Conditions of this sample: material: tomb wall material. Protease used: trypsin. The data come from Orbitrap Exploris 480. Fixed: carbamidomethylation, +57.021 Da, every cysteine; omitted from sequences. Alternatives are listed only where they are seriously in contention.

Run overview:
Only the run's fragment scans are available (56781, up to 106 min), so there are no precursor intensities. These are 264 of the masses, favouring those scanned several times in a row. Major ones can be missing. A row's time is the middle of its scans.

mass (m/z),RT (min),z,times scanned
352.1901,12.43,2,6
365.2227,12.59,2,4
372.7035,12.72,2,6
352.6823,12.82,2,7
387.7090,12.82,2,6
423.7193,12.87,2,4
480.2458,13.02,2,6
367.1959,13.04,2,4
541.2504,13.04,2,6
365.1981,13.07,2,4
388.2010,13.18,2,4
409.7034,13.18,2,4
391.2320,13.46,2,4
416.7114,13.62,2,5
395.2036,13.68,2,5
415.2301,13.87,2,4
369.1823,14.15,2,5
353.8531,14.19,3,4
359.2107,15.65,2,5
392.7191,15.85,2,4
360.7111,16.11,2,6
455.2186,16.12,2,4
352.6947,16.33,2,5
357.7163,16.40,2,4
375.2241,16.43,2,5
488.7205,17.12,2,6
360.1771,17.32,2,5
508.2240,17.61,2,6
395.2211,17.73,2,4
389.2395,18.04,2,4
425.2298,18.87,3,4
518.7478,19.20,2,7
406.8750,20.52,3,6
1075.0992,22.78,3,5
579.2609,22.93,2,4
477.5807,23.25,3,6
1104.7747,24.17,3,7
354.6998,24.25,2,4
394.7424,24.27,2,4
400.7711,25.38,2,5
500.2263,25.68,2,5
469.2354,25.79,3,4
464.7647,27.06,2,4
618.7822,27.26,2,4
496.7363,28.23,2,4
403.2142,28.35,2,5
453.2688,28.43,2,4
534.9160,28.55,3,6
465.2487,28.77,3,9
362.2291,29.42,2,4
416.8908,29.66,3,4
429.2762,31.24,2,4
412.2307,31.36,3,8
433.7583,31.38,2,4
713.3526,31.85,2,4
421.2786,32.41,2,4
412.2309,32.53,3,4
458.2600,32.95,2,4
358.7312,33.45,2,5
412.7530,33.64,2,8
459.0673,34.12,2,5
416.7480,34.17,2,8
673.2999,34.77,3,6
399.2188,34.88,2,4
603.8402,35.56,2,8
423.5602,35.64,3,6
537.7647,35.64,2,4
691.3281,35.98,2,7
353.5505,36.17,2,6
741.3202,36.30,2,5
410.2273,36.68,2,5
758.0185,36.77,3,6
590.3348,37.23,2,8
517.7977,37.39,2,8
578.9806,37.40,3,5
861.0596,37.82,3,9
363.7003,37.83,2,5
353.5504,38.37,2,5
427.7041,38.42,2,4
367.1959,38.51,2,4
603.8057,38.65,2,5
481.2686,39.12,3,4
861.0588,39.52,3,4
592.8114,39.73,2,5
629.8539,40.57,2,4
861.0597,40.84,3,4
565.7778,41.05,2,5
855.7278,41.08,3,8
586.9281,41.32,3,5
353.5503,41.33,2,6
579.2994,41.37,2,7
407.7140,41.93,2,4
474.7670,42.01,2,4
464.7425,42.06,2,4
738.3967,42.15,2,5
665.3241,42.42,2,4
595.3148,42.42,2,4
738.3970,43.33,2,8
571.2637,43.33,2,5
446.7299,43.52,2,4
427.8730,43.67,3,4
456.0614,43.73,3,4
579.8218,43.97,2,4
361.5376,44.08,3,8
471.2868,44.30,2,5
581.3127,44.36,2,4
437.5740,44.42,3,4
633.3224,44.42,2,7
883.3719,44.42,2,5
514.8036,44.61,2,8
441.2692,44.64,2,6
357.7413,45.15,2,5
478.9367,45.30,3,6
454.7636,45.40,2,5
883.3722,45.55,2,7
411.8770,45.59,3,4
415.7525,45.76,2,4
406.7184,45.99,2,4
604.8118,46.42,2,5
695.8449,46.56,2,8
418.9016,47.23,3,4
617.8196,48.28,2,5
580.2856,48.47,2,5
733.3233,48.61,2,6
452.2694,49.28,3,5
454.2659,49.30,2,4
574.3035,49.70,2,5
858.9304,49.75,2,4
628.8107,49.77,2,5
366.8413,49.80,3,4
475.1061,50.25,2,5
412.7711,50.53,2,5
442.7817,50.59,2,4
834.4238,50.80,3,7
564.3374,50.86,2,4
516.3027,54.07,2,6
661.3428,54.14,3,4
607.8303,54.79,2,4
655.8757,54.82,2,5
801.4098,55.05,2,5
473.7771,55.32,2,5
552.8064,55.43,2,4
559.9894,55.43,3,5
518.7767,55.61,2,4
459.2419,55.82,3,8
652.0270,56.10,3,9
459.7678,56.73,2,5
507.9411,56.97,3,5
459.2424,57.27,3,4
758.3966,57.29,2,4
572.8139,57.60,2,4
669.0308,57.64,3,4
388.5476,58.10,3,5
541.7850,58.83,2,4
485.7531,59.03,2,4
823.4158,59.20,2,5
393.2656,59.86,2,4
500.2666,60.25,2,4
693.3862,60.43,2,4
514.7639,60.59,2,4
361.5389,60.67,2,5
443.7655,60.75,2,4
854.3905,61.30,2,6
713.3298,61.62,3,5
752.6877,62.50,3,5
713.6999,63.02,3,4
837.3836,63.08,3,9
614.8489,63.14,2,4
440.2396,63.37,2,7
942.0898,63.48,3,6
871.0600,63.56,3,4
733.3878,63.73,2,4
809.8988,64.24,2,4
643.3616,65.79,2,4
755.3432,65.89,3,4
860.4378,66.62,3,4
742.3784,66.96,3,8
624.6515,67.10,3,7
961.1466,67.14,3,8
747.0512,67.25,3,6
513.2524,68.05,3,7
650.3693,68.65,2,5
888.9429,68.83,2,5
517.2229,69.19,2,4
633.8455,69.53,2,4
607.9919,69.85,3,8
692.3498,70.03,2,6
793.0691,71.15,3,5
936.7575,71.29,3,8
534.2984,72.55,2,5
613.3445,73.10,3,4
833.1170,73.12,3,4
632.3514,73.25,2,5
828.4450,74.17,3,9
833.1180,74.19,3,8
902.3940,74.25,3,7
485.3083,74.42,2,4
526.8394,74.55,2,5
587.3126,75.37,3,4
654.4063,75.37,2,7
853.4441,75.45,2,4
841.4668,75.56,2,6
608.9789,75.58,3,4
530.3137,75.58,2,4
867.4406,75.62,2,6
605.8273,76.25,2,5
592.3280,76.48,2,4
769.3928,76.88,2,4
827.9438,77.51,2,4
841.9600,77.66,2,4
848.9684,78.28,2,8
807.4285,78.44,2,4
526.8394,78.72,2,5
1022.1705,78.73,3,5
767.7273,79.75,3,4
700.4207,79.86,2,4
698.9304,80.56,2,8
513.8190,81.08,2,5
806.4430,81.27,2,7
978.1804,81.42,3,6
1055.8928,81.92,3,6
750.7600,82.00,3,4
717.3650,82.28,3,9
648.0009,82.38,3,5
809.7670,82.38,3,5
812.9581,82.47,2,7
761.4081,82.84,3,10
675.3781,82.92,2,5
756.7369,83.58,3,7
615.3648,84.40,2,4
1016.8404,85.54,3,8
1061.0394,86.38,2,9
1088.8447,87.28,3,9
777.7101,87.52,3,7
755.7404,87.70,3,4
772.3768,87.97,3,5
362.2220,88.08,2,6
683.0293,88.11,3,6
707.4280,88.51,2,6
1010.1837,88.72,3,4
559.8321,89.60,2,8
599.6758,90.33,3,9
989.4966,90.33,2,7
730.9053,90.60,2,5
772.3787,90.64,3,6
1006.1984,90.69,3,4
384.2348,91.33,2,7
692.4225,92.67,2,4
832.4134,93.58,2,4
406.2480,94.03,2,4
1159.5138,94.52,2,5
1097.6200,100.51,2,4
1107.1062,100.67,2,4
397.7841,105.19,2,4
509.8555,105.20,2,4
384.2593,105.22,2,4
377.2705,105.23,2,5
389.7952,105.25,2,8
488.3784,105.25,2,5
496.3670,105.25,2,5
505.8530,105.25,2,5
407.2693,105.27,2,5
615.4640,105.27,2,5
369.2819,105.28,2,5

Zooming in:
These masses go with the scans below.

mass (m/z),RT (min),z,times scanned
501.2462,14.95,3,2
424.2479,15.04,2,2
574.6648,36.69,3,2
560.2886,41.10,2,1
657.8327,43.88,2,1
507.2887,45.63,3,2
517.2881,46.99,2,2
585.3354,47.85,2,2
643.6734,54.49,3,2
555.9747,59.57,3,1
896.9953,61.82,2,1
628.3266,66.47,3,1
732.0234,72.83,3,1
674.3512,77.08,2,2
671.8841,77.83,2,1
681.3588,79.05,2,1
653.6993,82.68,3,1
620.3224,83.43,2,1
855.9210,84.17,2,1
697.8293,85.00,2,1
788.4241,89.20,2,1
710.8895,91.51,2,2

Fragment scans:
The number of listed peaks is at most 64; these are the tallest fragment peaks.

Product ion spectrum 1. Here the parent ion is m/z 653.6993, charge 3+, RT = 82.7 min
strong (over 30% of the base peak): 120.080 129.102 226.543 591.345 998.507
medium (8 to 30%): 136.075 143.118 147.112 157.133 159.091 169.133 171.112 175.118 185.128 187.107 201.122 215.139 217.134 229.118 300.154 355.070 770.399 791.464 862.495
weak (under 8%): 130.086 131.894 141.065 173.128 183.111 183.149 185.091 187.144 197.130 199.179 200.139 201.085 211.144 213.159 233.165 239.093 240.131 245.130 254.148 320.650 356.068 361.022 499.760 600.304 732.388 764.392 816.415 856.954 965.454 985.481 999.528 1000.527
Assignments:
mz,ion
120.080,F immonium
129.102,y1-H2O
130.086,y1-NH3
147.112,y1
201.122,a2
229.118,b2
300.154,b3
499.760,b10 2+
591.345,y5
770.399,b8
791.464,y7
862.495,y8
998.507,b10
Peptide call: LDAVKGEGLDVASLPFSLK - 0.90

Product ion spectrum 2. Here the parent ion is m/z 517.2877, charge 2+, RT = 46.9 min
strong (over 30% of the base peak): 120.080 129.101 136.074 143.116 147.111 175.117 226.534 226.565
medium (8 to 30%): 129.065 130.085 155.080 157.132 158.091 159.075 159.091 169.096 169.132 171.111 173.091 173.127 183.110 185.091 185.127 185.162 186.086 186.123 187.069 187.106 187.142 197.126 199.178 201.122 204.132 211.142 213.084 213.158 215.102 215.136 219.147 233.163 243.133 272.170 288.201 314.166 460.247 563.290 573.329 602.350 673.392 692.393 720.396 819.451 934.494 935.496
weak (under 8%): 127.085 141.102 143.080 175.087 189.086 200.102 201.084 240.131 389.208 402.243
Assignments:
mz,ion
120.080,F immonium
129.101,y1-H2O
130.085,y1-NH3
147.111,y1
186.123,y2-H2O
187.106,a2
204.132,y2
215.102,b2
314.166,b3
389.208,y4
460.247,y5
573.329,y6
720.396,y7
934.494,y9
Peptide call: VDVFIANAGK - 0.99

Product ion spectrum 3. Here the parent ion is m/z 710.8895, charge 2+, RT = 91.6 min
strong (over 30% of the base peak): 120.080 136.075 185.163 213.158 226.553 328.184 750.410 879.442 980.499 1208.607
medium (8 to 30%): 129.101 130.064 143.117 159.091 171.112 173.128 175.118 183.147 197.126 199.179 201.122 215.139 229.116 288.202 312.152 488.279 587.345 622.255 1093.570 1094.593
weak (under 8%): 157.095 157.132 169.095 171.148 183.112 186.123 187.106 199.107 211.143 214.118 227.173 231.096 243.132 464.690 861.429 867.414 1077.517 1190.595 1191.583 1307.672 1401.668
Assignments: nothing assigned
Peptide call: unidentified

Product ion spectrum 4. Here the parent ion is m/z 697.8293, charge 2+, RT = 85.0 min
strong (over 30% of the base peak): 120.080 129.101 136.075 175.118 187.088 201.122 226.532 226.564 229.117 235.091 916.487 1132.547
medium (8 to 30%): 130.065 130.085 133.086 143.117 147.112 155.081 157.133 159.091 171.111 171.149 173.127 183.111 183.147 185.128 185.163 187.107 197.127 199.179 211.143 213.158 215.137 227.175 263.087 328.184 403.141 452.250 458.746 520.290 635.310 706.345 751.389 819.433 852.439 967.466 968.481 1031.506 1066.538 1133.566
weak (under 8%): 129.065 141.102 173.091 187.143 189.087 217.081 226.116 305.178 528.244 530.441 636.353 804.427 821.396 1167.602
Assignments:
mz,ion
175.118,y1
235.091,a2
263.087,b2
458.746,y8 2+
520.290,y4
528.244,PIADM internal
635.310,y5
706.345,y6
819.433,y7
916.487,y8
1031.506,y9
1132.547,y10
Peptide call: MMTDPIADMLTR - 0.99

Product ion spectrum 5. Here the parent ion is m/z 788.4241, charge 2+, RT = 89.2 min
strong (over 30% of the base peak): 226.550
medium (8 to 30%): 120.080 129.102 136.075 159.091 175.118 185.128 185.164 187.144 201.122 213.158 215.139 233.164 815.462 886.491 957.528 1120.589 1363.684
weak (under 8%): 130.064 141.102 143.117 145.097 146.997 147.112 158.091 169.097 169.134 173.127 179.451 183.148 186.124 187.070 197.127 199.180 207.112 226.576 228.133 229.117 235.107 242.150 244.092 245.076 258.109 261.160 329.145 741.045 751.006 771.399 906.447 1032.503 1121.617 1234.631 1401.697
Assignments:
mz,ion
136.075,Y immonium
158.091,y1-NH3
175.118,y1
185.164,a2
213.158,b2
815.462,y7
886.491,y8
957.528,y9
1120.589,y10
1234.631,y11
1363.684,y12
Peptide call: LVENYAAALDEVLR - 0.99

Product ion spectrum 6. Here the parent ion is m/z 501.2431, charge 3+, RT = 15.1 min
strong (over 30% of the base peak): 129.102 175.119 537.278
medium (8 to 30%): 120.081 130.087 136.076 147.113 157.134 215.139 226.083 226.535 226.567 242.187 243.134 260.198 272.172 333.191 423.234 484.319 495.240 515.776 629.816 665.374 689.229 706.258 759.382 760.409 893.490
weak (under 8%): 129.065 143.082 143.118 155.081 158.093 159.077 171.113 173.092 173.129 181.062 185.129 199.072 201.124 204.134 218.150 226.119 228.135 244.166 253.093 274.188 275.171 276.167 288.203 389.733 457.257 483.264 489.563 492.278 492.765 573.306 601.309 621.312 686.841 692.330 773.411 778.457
Assignments:
mz,ion
120.081,F immonium
158.093,y1-NH3
175.119,y1
226.083,b2-H2O
276.167,y2
333.191,y5 2+
389.733,y6 2+
423.234,y3
495.240,parent-H2O 3+
515.776,y8 2+
537.278,y4
601.309,y10 2+
621.312,y11-NH3 2+
629.816,y11 2+
665.374,y5
686.841,y12 2+
706.258,b7-H2O
778.457,y6
893.490,y7
Peptide call: ENGGNHDIKNFTR - 0.99

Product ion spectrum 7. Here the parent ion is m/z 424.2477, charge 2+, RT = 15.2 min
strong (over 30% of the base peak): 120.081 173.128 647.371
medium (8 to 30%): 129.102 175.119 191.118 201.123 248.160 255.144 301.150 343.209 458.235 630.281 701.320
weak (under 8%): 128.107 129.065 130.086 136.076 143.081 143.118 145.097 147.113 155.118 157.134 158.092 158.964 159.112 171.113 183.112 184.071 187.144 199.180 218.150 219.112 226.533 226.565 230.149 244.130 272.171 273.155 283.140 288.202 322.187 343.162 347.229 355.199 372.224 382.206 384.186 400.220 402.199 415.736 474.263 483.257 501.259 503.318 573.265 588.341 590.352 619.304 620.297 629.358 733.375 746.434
Assignments:
mz,ion
129.102,y1-H2O
130.086,y1-NH3
147.113,y1
173.128,a2
183.112,b2-H2O
201.123,b2
230.149,a3
244.130,VGS internal
248.160,y2
301.150,VGSG internal
347.229,y3
384.186,b5-H2O
402.199,b5
415.736,parent-NH3 2+
483.257,b6-H2O
503.318,y5
590.352,y6
629.358,y7-H2O
647.371,y7
746.434,y8
Peptide call: TVGSGVVTK - 0.99

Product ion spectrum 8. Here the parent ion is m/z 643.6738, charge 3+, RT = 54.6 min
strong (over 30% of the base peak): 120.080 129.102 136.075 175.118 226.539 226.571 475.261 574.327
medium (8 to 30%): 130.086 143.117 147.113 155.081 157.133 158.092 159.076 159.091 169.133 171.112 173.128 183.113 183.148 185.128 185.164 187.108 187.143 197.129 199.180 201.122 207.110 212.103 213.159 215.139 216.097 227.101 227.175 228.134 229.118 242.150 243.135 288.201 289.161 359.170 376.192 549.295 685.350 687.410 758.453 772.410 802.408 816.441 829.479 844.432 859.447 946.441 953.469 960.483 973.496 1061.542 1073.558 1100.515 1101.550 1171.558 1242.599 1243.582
Assignments:
mz,ion
158.092,y1-NH3
175.118,y1
289.161,y3
359.170,y4-NH3
376.192,y4
475.261,y5
574.327,y6
687.410,y7
758.453,y8
829.479,y9
953.469,b9-H2O
1100.515,b10
1171.558,b11
1242.599,b12
Peptide call: ESTGRPELTEAAIVVSGGR - 0.90

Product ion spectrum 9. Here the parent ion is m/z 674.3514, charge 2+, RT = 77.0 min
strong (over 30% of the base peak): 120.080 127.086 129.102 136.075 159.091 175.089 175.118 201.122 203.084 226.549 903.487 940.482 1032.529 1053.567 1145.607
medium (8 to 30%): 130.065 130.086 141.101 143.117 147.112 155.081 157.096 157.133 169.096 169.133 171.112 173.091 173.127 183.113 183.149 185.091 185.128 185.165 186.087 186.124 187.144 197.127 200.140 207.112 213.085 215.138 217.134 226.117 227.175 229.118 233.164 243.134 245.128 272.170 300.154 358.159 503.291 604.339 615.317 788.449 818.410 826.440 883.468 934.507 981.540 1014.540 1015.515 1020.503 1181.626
Assignments:
mz,ion
175.089,a2
175.118,y1
203.084,b2
300.154,DIA internal
358.159,LED internal
503.291,y5
604.339,y6
788.449,y8
903.487,y9
940.482,b9-H2O
1032.529,y10
1145.607,y11
Peptide call: AMLEDIATLTGGR - 0.99

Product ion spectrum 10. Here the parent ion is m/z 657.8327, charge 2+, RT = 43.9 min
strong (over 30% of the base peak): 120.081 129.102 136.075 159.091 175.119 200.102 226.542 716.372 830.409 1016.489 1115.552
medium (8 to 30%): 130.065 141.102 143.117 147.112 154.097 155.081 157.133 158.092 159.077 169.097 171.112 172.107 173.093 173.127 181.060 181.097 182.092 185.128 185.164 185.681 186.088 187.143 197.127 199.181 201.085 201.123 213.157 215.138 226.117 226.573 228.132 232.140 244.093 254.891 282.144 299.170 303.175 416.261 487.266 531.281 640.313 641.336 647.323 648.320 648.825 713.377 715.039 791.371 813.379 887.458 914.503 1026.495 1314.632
Assignments: nothing assigned
Peptide call: no peptide assigned

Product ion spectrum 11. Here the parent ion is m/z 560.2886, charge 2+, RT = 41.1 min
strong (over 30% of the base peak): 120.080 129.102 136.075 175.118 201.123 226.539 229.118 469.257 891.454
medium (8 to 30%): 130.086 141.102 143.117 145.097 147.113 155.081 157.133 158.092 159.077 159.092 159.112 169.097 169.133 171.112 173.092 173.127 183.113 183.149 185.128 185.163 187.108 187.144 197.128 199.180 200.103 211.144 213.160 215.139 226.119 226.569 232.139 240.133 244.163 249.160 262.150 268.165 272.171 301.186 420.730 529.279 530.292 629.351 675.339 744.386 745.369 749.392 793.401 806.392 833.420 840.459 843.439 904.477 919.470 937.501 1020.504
Assignments:
mz,ion
120.080,F immonium
129.102,y1-H2O
130.086,y1-NH3
147.113,y1
201.123,a2
229.118,b2
244.163,y2
301.186,y3
530.292,y5
744.386,y7
891.454,y8
1020.504,y9
Peptide call: VEFDVTQGPK - 0.99

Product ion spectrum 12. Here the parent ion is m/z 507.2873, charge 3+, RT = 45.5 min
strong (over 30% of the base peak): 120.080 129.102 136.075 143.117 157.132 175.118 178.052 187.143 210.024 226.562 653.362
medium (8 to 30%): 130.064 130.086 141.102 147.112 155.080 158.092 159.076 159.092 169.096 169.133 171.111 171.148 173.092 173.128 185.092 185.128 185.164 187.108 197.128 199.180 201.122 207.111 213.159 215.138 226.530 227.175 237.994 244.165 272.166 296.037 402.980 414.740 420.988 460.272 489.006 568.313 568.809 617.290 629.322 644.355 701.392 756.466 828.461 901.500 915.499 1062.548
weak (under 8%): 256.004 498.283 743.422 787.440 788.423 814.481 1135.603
Assignments:
mz,ion
129.102,y1-H2O
130.086,y1-NH3
136.075,Y immonium
147.112,y1
187.143,a2
197.128,b2-H2O
215.138,b2
244.165,y2
460.272,y7 2+
568.313,y9 2+
644.355,y11-H2O 2+
653.362,y11 2+
701.392,y12-NH3 2+
756.466,y6
1135.603,y9
Peptide call: TLGLTDYLDRKPK - 0.99

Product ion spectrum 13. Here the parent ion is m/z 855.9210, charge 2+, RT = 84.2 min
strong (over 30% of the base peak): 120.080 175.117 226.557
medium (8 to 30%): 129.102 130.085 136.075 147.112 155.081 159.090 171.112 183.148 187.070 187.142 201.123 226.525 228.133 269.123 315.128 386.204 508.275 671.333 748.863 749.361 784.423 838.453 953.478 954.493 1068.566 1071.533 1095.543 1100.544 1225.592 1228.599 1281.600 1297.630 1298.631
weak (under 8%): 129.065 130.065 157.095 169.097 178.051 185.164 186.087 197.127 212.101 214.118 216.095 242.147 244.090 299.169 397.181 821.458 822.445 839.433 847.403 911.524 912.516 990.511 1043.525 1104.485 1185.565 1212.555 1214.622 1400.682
Assignments:
mz,ion
120.080,F immonium
129.102,y1-H2O
130.085,y1-NH3
136.075,Y immonium
147.112,y1
187.070,b2
228.133,AGV internal
244.090,DAG internal
315.128,b4
508.275,y4
671.333,y5
784.423,y6
847.403,parent-NH3 2+
1068.566,y9
1185.565,b12-H2O
1297.630,y11
1298.631,y11 iso1
Peptide call: ADAGVNDNGLLYDFVK - 0.99

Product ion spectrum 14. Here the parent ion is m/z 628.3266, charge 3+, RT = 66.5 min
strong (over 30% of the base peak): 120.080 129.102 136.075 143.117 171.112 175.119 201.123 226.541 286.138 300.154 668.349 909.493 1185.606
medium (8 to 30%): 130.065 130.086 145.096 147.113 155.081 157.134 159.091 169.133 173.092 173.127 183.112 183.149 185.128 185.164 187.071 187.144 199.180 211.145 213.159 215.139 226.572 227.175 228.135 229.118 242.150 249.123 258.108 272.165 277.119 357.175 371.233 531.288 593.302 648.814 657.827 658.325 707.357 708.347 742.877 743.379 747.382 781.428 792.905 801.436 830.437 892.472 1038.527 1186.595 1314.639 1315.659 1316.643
Assignments:
mz,ion
120.080,F immonium
143.117,a2
171.112,b2
175.119,y1
187.071,GE internal
201.123,EV-CO internal
228.135,NI internal
229.118,EV internal
242.150,QI internal
249.123,EF-CO internal
258.108,EQ internal
277.119,EF internal
286.138,GEV internal
300.154,b3
357.175,NIE internal
531.288,y4
593.302,y9 2+
648.814,y10-H2O 2+
657.827,y10 2+
658.325,y10 2+ iso1
668.349,y5
707.357,y11 2+
742.877,y12 2+
743.379,y12 2+ iso1
781.428,y6
909.493,y7
1038.527,y8
1185.606,y9
1314.639,y10
Peptide call: LGEVAVEFEQIHNIER - 0.99

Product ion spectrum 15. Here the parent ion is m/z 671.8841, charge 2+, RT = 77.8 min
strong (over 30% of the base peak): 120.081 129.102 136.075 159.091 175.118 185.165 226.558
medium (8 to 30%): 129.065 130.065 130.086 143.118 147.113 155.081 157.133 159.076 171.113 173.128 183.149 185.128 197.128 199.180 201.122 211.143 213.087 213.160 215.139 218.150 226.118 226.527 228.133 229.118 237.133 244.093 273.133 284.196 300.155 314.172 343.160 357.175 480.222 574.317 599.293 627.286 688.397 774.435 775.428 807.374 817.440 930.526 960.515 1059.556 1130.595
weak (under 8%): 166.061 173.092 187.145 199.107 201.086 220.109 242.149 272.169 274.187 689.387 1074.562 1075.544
Assignments:
mz,ion
175.118,y1
185.165,a2
213.160,b2
274.187,y2
284.196,b3
688.397,y6
817.440,y7
930.526,y8
1059.556,y9
1130.595,y10
Peptide call: VLAELETALEVR - 0.99

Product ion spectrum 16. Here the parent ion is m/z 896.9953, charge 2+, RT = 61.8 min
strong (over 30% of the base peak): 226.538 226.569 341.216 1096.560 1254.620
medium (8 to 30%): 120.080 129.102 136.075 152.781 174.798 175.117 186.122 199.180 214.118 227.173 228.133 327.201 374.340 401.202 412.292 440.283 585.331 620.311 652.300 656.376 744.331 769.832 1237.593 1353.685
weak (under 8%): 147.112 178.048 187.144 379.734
Assignments: nothing assigned
Peptide call: no reliable match

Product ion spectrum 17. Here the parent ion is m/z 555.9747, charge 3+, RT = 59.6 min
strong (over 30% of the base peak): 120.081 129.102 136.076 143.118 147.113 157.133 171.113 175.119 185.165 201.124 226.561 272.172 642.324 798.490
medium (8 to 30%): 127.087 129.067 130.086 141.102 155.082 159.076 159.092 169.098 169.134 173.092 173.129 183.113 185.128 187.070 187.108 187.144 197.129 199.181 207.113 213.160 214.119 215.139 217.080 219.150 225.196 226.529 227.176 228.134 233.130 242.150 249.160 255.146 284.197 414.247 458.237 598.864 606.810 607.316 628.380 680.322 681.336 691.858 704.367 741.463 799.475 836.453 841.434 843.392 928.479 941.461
Assignments:
mz,ion
120.081,F immonium
143.118,a2
171.113,b2
175.119,y1
228.134,VAG internal
255.146,y2-NH3
272.172,y2
284.197,b3
458.237,y4
606.810,y12 2+
607.316,y12 2+ iso1
642.324,y13 2+
691.858,y14 2+
704.367,y6
841.434,y7
Peptide call: VALVAGGGLSHFVGEPR - 0.99

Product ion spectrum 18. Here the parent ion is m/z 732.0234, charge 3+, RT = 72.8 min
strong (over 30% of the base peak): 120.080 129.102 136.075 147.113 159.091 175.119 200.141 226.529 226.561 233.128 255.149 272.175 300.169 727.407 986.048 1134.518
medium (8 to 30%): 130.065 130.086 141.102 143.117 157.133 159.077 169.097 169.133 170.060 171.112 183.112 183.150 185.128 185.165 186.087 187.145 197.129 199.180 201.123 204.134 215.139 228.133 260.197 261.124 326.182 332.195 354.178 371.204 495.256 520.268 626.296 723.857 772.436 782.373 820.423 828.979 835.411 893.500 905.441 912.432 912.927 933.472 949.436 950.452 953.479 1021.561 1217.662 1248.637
Assignments:
mz,ion
129.102,y1-H2O
130.086,y1-NH3
136.075,Y immonium
147.113,y1
159.091,W immonium
204.134,y2
272.175,a2
300.169,b2
332.195,y3
371.204,b3
495.256,y4
626.296,y5
782.373,y14 2+
912.432,y16 2+
912.927,y16 2+ iso1
949.436,y7
1134.518,y9
Peptide call: WLAPYTGSALGQHWMYQGK - 0.99

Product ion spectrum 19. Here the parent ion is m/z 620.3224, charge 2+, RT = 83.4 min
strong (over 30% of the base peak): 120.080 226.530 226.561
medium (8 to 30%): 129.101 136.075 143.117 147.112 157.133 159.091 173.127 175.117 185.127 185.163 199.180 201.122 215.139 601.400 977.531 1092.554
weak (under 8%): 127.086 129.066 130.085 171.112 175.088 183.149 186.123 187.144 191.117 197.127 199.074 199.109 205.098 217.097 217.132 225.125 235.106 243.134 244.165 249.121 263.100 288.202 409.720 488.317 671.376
Assignments:
mz,ion
120.080,F immonium
175.117,y1
235.106,a2
263.100,b2
288.202,y2
488.317,y4
601.400,y5
977.531,y8
1092.554,y9
Peptide call: FDDNFLTVLR - 0.99

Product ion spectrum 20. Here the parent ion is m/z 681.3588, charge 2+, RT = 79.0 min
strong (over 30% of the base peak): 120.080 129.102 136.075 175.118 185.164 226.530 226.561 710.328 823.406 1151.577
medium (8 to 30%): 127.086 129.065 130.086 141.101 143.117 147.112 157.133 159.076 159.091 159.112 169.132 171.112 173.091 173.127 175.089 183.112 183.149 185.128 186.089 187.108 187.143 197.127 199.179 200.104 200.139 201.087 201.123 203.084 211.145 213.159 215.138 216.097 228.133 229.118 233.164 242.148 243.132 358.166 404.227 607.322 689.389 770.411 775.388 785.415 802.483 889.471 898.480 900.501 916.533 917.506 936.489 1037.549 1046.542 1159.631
Assignments:
mz,ion
175.089,a2
203.084,b2
404.227,y4
689.389,y7
802.483,y8
917.506,y9
1046.542,y10
1159.631,y11
Peptide call: AMLEDIATLTGGR[+14.0157] - 0.30

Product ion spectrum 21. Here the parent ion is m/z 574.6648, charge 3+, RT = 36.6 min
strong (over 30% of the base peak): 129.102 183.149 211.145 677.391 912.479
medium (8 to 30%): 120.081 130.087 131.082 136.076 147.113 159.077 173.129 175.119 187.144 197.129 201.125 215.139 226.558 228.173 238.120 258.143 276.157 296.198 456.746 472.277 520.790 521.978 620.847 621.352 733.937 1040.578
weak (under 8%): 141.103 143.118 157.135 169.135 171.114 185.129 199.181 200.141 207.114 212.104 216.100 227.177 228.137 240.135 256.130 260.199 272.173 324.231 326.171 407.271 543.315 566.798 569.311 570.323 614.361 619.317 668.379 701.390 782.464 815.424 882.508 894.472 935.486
Assignments:
mz,ion
129.102,y1-H2O
130.087,y1-NH3
131.082,a2
147.113,y1
159.077,b2
228.137,a3
238.120,b3-H2O
240.135,AAP internal
256.130,b3
258.143,y2-H2O
276.157,y2
324.231,PII internal
326.171,PVE internal
456.746,y9 2+
472.277,y4
520.790,y10 2+
521.978,y15 3+
543.315,y5
570.323,y11 2+
614.361,y6
620.847,y12 2+
621.352,y12 2+ iso1
668.379,y13-H2O 2+
677.391,y13 2+
701.390,y7
733.937,y14 2+
782.464,y15 2+
815.424,y8
894.472,y9-H2O
912.479,y9
1040.578,y10
Peptide call: GTPIITVKPNSAAPVEK - 0.99

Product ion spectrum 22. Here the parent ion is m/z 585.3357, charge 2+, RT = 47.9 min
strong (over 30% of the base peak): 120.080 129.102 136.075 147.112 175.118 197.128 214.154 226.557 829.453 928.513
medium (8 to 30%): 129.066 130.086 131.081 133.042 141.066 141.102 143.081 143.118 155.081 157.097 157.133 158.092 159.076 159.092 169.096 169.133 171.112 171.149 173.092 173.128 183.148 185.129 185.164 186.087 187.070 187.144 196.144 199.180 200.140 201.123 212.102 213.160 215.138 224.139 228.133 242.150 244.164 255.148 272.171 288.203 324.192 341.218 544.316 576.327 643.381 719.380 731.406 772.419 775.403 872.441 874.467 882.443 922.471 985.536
Assignments:
mz,ion
158.092,y1-NH3
175.118,y1
214.154,a2
224.139,b2-H2O
242.150,b2
288.203,y2
324.192,b3-NH3
341.218,b3
544.316,y5
576.327,parent-H2O 2+
643.381,y6
772.419,y7
829.453,y8
928.513,y9
Peptide call: QLVGEVAANIR - 0.99

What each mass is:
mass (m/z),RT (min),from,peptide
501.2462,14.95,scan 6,ENGGNHDIKNFTR
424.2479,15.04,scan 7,TVGSGVVTK
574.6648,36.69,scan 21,GTPIITVKPNSAAPVEK
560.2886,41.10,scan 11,VEFDVTQGPK
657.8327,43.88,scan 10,unknown
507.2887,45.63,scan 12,TLGLTDYLDRKPK
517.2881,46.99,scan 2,VDVFIANAGK
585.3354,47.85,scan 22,QLVGEVAANIR
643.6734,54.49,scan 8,ESTGRPELTEAAIVVSGGR
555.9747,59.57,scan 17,VALVAGGGLSHFVGEPR
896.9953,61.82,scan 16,unknown
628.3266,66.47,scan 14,LGEVAVEFEQIHNIER
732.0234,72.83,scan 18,WLAPYTGSALGQHWMYQGK
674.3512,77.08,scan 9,AMLEDIATLTGGR
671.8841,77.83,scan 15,VLAELETALEVR
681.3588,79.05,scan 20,AMLEDIATLTGGR[+14.0157] (only a guess)
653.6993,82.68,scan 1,LDAVKGEGLDVASLPFSLK
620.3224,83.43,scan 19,FDDNFLTVLR
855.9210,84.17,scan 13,ADAGVNDNGLLYDFVK
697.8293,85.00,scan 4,MMTDPIADMLTR
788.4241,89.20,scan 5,LVENYAAALDEVLR
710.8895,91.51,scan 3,unknown